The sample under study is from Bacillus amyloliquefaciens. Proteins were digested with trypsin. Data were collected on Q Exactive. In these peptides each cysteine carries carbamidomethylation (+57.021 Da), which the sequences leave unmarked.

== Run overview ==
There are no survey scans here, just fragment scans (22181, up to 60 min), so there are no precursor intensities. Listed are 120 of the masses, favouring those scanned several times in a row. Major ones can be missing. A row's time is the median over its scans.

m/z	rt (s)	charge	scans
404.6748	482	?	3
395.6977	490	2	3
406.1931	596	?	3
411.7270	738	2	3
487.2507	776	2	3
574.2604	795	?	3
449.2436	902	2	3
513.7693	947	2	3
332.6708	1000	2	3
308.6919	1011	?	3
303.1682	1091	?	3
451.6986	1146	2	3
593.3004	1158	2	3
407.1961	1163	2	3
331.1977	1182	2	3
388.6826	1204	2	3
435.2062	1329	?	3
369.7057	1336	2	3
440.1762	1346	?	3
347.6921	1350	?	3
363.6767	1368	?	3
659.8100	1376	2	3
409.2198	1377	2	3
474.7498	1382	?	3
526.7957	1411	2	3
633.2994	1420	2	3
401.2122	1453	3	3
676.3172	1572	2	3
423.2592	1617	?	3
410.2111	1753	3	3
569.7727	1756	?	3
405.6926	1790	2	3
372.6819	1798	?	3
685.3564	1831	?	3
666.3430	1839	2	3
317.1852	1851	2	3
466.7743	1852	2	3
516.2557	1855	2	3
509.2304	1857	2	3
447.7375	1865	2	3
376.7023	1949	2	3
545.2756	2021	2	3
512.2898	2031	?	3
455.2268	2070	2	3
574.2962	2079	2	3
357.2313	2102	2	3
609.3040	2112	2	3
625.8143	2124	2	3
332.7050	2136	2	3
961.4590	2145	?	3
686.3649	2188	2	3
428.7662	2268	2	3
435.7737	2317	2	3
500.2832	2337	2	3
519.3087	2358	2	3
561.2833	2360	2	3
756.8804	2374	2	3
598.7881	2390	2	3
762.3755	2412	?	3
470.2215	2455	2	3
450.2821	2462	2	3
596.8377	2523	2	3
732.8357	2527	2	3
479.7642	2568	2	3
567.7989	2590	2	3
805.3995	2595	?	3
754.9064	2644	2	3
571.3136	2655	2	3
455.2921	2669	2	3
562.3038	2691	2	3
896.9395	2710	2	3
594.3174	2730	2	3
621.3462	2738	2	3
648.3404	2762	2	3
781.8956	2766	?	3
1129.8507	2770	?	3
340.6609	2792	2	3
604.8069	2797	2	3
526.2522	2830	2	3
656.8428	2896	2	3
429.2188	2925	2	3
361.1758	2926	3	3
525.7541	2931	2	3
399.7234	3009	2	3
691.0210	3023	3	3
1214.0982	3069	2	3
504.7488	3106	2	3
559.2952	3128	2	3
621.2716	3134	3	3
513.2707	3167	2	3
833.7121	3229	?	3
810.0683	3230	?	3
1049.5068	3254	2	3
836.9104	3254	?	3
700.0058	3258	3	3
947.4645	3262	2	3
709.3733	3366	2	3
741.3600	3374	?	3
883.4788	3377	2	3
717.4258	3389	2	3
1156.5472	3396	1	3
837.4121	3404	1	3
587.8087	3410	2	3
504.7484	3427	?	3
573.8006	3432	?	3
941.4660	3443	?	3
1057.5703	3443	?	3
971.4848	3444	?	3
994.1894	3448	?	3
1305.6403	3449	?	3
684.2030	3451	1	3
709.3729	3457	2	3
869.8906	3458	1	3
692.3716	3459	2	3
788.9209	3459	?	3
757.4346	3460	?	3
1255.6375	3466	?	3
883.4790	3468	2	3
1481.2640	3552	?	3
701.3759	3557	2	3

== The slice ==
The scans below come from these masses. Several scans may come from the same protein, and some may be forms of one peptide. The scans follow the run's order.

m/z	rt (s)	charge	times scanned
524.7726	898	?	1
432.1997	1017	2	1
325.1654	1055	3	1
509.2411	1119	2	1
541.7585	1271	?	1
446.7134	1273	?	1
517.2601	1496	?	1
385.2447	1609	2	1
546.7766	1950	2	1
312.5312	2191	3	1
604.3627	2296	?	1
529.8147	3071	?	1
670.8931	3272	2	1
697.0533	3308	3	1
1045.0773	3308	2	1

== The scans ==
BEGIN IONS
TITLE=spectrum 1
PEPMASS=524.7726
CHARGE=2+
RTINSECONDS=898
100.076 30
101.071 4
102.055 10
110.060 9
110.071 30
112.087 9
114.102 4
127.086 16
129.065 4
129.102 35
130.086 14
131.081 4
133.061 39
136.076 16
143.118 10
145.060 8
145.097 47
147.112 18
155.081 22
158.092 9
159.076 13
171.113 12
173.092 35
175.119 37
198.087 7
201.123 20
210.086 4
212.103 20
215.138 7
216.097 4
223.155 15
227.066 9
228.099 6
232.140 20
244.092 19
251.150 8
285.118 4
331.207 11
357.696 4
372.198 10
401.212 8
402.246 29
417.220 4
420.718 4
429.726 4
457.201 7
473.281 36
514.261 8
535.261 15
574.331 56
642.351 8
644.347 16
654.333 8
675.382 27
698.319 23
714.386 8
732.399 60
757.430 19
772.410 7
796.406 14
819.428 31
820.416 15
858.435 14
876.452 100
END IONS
Peptide call: ATGSGTTAAVGR - 0.99
Source protein: MFS transporter (PV946_16570, A0AAP3YHN3)
Assignments: 175.119 y1+ | 232.140 y2+ | 331.207 y3+ | 402.246 y4+ | 473.281 y5+ | 574.331 y6+ | 675.382 y7+ | 732.399 y8+ | 819.428 y9+ | 876.452 y10+ | 173.092 b2+ | 158.092 y1-NH3+ | 714.386 y8-H2O+ | 357.696 y8-H2O++ | 401.212 y9-H2O++ | 858.435 y10-H2O+ | 429.726 y10-H2O++ | 155.081 b2-H2O+ | 212.103 b3-H2O+ | 457.201 b6-H2O+ | 145.097 a2+ | 131.081 int. TG-CO | 143.118 int. AV-CO | 145.060 int. GS | 159.076 int. TG | 171.113 int. AV | 112.087 immonium R-NH3

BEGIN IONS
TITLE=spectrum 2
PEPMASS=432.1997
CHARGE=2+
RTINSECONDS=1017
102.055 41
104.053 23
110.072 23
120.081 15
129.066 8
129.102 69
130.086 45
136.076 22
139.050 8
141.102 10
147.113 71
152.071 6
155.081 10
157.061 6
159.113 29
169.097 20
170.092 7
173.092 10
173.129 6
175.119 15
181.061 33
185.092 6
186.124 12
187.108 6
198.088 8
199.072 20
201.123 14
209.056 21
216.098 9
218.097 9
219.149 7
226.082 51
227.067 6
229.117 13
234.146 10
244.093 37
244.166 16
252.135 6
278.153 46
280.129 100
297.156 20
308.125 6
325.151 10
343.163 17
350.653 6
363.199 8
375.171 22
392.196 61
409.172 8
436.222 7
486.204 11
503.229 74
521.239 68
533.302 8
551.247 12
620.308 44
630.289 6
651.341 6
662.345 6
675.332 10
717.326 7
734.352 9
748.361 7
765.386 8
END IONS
Peptide call: ENVENMK - 0.99
Source protein: Chorismate synthase (aroF, A2RH46)
Assignments: 147.113 y1+ | 278.153 y2+ | 392.196 y3+ | 521.239 y4+ | 620.308 y5+ | 734.352 y6+ | 244.093 b2+ | 343.163 b3+ | 129.102 y1-H2O+ | 130.086 y1-NH3+ | 375.171 y3-NH3+ | 503.229 y4-H2O+ | 717.326 y6-NH3+ | 226.082 b2-H2O+ | 227.067 b2-NH3+ | 325.151 b3-H2O+ | 102.055 a1+ | 216.098 a2+ | 201.123 int. VE-CO | 229.117 int. VE | 104.053 immonium M

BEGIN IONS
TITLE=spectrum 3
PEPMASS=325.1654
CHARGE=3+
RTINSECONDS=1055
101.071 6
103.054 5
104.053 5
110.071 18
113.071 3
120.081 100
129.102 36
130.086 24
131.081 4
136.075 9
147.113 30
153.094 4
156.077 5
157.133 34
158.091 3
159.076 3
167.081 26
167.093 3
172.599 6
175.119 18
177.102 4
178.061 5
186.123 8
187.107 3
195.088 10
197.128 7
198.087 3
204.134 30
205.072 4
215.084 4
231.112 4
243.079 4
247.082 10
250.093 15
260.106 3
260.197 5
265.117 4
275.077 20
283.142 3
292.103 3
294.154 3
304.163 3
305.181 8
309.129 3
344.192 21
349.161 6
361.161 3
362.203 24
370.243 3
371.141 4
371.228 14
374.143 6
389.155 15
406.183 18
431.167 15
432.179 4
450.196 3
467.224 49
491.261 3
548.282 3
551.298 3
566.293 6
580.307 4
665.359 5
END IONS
Peptide call: NGHVGFGTGK - 0.99
Source protein: Small ribosomal subunit protein uS5 (rpsE, A0A9Q3LHL0)
Assignments: 147.113 y1+ | 204.134 y2+ | 305.181 y3+ | 153.094 y3++ | 362.203 y4+ | 566.293 y6+ | 665.359 y7+ | 309.129 b3+ | 129.102 y1-H2O+ | 130.086 y1-NH3+ | 186.123 y2-H2O+ | 187.107 y2-NH3+ | 344.192 y4-H2O+ | 172.599 y4-H2O++ | 491.261 y5-H2O+ | 548.282 y6-H2O+ | 292.103 b3-NH3+ | 131.081 int. GT-CO | 159.076 int. GT | 167.093 int. GH-CO | 195.088 int. GH | 294.154 int. GHV | 304.163 int. VGF | 110.071 immonium H | 120.081 immonium F

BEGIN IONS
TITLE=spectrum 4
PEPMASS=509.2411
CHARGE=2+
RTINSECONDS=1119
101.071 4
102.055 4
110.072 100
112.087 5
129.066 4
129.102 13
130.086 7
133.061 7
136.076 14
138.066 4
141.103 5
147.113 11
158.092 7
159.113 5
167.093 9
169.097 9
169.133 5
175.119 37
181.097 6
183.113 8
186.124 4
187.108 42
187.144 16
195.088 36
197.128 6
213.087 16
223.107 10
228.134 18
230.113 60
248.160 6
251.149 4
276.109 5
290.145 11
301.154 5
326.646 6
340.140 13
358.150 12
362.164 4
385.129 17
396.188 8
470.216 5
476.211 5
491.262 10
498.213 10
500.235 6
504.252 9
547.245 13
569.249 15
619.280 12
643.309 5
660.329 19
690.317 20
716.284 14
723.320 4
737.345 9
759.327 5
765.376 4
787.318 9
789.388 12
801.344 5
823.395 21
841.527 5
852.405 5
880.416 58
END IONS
Peptide call: HGYLAGEDR - 0.99
Source protein: LD-carboxypeptidase (PV946_09920, A0AAP3YF06)
Assignments: 175.119 y1+ | 290.145 y2+ | 476.211 y4+ | 547.245 y5+ | 660.329 y6+ | 823.395 y7+ | 880.416 y8+ | 195.088 b2+ | 358.150 b3+ | 158.092 y1-NH3+ | 643.309 y6-NH3+ | 340.140 b3-H2O+ | 167.093 a2+ | 500.235 prec-H2O++ | 101.071 int. AG-CO | 129.066 int. AG | 102.055 immonium E | 110.072 immonium H | 112.087 immonium R-NH3 | 136.076 immonium Y

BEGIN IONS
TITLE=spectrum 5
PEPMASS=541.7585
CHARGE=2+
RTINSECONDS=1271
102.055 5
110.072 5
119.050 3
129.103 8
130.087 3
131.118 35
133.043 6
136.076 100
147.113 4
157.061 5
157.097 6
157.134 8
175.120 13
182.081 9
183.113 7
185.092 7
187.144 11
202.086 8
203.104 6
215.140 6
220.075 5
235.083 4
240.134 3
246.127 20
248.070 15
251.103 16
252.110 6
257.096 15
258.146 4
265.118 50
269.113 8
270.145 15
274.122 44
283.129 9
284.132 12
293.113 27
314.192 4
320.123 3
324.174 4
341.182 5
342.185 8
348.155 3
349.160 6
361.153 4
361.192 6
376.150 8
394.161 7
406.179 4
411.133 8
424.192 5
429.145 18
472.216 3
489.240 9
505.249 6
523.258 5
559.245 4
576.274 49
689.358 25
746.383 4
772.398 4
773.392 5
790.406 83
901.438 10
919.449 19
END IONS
Peptide call: YETLSQGER - 0.99
Source protein: Molybdenum ABC transporter ATP-binding protein (BKP66_01825, A0AAP7N985)
Assignments: 175.120 y1+ | 489.240 y4+ | 576.274 y5+ | 689.358 y6+ | 790.406 y7+ | 919.449 y8+ | 293.113 b2+ | 394.161 b3+ | 472.216 y4-NH3+ | 559.245 y5-NH3+ | 772.398 y7-H2O+ | 901.438 y8-H2O+ | 376.150 b3-H2O+ | 265.118 a2+ | 187.144 int. TL-CO | 215.140 int. TL | 102.055 immonium E | 136.076 immonium Y

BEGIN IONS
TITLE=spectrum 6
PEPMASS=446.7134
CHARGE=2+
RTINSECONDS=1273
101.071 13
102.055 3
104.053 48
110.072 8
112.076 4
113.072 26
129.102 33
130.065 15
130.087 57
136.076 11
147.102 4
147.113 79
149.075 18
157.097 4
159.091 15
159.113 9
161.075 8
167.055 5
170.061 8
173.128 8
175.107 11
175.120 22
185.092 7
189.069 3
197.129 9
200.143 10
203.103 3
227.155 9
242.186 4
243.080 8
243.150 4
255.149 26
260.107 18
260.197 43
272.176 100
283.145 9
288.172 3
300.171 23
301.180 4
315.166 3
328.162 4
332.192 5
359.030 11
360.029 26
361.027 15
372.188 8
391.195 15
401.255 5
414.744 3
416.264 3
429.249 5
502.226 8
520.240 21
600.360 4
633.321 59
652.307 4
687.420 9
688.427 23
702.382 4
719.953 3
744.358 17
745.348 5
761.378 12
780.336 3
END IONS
Peptide call: MQIETDR - 0.98
Source protein: Chorismate synthase (aroF, A2RH46)
Assignments: 175.120 y1+ | 391.195 y3+ | 520.240 y4+ | 633.321 y5+ | 761.378 y6+ | 260.107 b2+ | 502.226 b4+ | 744.358 y6-NH3+ | 372.188 y6-H2O++ | 243.080 b2-NH3+ | 101.071 immonium Q | 102.055 immonium E | 104.053 immonium M

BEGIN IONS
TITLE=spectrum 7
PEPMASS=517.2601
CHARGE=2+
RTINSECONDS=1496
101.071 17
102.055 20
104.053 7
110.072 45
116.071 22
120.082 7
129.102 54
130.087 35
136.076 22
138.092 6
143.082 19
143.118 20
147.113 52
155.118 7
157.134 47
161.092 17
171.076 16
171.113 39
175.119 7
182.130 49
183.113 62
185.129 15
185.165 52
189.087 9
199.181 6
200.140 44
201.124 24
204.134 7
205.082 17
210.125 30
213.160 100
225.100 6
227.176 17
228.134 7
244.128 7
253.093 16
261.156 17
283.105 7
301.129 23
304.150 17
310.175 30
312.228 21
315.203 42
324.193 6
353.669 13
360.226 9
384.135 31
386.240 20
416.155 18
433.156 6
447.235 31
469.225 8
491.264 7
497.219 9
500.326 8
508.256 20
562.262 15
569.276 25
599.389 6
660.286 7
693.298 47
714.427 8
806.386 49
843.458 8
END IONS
Peptide call: QVIMDHYK - 0.99
Source protein: Iron-sulfur cluster assembly scaffold protein SufU (sufU, A0A1Y0XJL2)
Assignments: 147.113 y1+ | 310.175 y2+ | 447.235 y3+ | 562.262 y4+ | 693.298 y5+ | 806.386 y6+ | 228.134 b2+ | 129.102 y1-H2O+ | 130.087 y1-NH3+ | 210.125 b2-H2O+ | 324.193 b3-NH3+ | 569.276 b5-H2O+ | 353.669 b6-H2O++ | 101.071 a1+ | 200.140 a2+ | 508.256 prec-H2O++ | 384.135 int. MDH | 416.155 int. DHY | 497.219 int. IMDH | 104.053 immonium M | 110.072 immonium H | 136.076 immonium Y

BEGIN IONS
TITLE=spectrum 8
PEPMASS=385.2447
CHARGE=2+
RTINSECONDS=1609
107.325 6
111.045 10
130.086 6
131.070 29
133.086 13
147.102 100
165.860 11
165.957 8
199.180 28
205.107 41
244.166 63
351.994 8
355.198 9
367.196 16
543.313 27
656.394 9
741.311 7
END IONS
Peptide call: IIAVEPK - 0.98
Source protein: L-threonine dehydratase (ilvA, A0AAP4DGM0)
Assignments: 244.166 y2+ | 543.313 y5+ | 656.394 y6+ | 130.086 y1-NH3+ | 355.198 y3-H2O+ | 199.180 a2+

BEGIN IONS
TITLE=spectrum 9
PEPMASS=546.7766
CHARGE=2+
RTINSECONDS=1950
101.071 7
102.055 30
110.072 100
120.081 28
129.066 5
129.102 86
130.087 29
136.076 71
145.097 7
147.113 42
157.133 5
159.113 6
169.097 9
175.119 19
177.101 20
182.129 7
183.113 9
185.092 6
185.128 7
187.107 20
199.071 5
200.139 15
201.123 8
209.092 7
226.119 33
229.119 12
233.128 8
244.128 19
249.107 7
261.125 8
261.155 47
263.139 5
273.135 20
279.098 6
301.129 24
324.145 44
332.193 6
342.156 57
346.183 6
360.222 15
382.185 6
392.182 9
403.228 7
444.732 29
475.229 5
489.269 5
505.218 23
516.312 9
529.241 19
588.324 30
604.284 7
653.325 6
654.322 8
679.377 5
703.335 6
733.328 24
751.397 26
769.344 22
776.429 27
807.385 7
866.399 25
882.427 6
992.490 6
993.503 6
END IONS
Peptide call: GFHYVEVNK - 0.99
Source protein: L-threonine dehydratase (ilvA, A0AAP4DGM0)
Assignments: 147.113 y1+ | 261.155 y2+ | 360.222 y3+ | 489.269 y4+ | 751.397 y6+ | 444.732 y7++ | 342.156 b3+ | 505.218 b4+ | 604.284 b5+ | 733.328 b6+ | 129.102 y1-H2O+ | 130.087 y1-NH3+ | 244.128 y2-NH3+ | 324.145 b3-H2O+ | 177.101 a2+ | 201.123 int. VE-CO | 229.119 int. VE | 263.139 int. YV | 273.135 int. HY-CO | 301.129 int. HY | 392.182 int. YVE | 529.241 int. HYVE | 102.055 immonium E | 110.072 immonium H | 120.081 immonium F | 136.076 immonium Y

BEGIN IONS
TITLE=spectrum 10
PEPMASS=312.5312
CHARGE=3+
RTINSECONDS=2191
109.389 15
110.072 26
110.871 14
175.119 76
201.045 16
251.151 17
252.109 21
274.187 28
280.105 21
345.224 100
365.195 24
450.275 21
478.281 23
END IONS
Peptide call: IHNIAVIR - 0.80; else anything else - 0.20
Source protein: AmyT (amyT, M1HDS6), if the peptide is right
Assignments: 175.119 y1+ | 251.151 b2+ | 365.195 b3+ | 478.281 b4+ | 252.109 int. HN | 110.072 immonium H

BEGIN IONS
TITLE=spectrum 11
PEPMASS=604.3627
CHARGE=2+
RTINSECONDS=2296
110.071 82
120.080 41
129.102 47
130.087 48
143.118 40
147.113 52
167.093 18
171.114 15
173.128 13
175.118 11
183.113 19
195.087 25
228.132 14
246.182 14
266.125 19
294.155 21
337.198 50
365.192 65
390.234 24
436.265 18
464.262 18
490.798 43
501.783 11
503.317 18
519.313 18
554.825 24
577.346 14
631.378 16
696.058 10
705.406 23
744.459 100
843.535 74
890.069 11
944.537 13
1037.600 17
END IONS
Peptide call: VAGHVLQIGSVK - 0.99
Source protein: Chorismate synthase (aroF, A2RH46)
Assignments: 147.113 y1+ | 246.182 y2+ | 390.234 y4+ | 503.317 y5+ | 631.378 y6+ | 744.459 y7+ | 843.535 y8+ | 490.798 y9++ | 1037.600 y10+ | 519.313 y10++ | 554.825 y11++ | 171.114 b2+ | 228.132 b3+ | 365.192 b4+ | 464.262 b5+ | 577.346 b6+ | 705.406 b7+ | 129.102 y1-H2O+ | 130.087 y1-NH3+ | 944.537 b10-H2O+ | 143.118 a2+ | 337.198 a4+ | 436.265 a5+ | 167.093 int. GH-CO | 195.087 int. GH | 266.125 int. AGH | 294.155 int. GHV | 110.071 immonium H

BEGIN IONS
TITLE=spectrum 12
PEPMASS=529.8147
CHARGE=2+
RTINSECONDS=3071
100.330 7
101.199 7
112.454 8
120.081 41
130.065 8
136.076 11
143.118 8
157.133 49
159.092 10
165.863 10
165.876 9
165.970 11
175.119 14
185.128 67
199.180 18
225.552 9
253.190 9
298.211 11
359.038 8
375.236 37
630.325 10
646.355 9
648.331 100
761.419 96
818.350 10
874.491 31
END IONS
Peptide call: ALIIGTDISR - 0.99
Source protein: 3-hydroxy-3-methylglutaryl coenzyme A synthase-like (difN, Q1RS50)
Assignments: 175.119 y1+ | 375.236 y3+ | 648.331 y6+ | 761.419 y7+ | 874.491 y8+ | 185.128 b2+ | 298.211 b3+ | 630.325 y6-H2O+ | 157.133 a2+

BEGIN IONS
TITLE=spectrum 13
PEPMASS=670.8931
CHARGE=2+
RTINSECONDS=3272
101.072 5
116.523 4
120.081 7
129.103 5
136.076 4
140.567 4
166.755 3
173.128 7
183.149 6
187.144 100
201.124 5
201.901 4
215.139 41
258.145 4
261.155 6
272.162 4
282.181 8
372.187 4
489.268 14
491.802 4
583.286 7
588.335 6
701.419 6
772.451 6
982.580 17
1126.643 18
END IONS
Peptide call: TLGSPIALVVENK - 0.99
Source protein: Chorismate synthase (aroF, A2RH46)
Assignments: 261.155 y2+ | 489.268 y4+ | 588.335 y5+ | 701.419 y6+ | 772.451 y7+ | 982.580 y9+ | 491.802 y9++ | 1126.643 y11+ | 215.139 b2+ | 272.162 b3+ | 129.103 y1-H2O+ | 372.187 y3-H2O+ | 187.144 a2+ | 258.145 int. LGS | 282.181 int. PIA

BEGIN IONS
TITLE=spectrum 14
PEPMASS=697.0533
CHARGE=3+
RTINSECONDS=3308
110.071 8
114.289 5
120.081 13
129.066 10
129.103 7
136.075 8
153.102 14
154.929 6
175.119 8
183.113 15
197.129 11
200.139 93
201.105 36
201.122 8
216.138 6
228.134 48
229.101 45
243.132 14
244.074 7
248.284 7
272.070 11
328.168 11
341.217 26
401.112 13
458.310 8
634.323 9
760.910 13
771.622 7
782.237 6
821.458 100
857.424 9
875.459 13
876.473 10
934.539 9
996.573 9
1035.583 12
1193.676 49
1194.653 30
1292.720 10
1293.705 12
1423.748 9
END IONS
Peptide call: NLIEVPMVGTTIPHEIIGR - 0.99
Source protein: Small ribosomal subunit protein uS5 (rpsE, A0A9Q3LHL0)
Assignments: 175.119 y1+ | 458.310 y4+ | 821.458 y7+ | 934.539 y8+ | 1035.583 y9+ | 1193.676 y11+ | 1292.720 y12+ | 1423.748 y13+ | 760.910 y14++ | 228.134 b2+ | 341.217 b3+ | 200.139 a2+ | 197.129 int. VP | 201.105 int. PM-CO | 229.101 int. PM | 243.132 int. IE | 328.168 int. VPM | 110.071 immonium H

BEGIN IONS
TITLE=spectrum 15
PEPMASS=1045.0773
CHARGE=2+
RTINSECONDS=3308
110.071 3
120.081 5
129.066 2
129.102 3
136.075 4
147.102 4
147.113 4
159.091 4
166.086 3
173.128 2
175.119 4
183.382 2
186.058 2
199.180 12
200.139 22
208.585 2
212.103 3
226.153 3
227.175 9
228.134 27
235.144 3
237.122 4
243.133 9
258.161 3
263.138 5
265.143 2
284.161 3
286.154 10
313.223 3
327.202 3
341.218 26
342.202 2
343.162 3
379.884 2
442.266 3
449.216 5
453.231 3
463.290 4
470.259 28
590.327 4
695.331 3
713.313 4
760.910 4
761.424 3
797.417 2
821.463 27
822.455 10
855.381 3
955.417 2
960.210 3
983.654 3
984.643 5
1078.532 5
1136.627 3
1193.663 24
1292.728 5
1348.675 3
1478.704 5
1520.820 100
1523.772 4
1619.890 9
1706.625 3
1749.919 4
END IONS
The same neutral mass as scan 14, in a different charge state and at about the same time. Shared peaks include that scan's b2+, b3+, y1+, y7+, y11+, y12+ and y14++.
Peptide call: NLIEVPMVGTTIPHEIIGR - 0.99
Source protein: Small ribosomal subunit protein uS5 (rpsE, A0A9Q3LHL0)
Assignments: 175.119 y1+ | 821.463 y7+ | 1136.627 y10+ | 1193.663 y11+ | 1292.728 y12+ | 1520.820 y14+ | 760.910 y14++ | 1619.890 y15+ | 228.134 b2+ | 341.218 b3+ | 470.259 b4+ | 797.417 b7+ | 453.231 b4-NH3+ | 200.139 a2+ | 313.223 a3+ | 442.266 a4+ | 199.180 int. LI-CO | 227.175 int. LI | 243.133 int. IE | 342.202 int. IEV | 590.327 int. PHEII | 110.071 immonium H

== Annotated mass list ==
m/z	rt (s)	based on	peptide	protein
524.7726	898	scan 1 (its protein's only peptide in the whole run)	ATGSGTTAAVGR	MFS transporter (A0AAP3YHN3) (rests on one peptide)
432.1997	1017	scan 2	ENVENMK	aroF
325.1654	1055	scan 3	NGHVGFGTGK	rpsE
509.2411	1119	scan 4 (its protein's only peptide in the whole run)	HGYLAGEDR	LD-carboxypeptidase (A0AAP3YF06) (rests on one peptide)
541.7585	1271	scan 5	YETLSQGER	Molybdenum ABC transporter ATP-binding protein (A0AAP7N985)
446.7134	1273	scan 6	MQIETDR	aroF
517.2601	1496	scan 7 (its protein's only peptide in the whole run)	QVIMDHYK	sufU (rests on one peptide)
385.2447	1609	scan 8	IIAVEPK	ilvA
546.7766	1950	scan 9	GFHYVEVNK	ilvA
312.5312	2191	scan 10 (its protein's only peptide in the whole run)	IHNIAVIR (uncertain)	amyT, if the peptide is right (rests on one peptide)
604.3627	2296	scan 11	VAGHVLQIGSVK	aroF
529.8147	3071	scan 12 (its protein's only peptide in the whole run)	ALIIGTDISR	difN (rests on one peptide)
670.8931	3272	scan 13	TLGSPIALVVENK	aroF
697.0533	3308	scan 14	NLIEVPMVGTTIPHEIIGR	rpsE
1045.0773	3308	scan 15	NLIEVPMVGTTIPHEIIGR	rpsE

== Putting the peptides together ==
- Scans 2, 6, 11 and 13: 4 peptides of Chorismate synthase (aroF, A2RH46). These scans cover residues 49-55, 67-79, 159-170 and 378-384 of its 390 residues.
- Scans 3, 14 and 15: 2 peptides of Small ribosomal subunit protein uS5 (rpsE, A0A9Q3LHL0). These scans cover residues 43-52 and 70-88 of its 166 residues.
- Scans 8 and 9: 2 peptides of L-threonine dehydratase (ilvA, A0AAP4DGM0). These scans cover residues 211-217 and 405-413 of its 422 residues.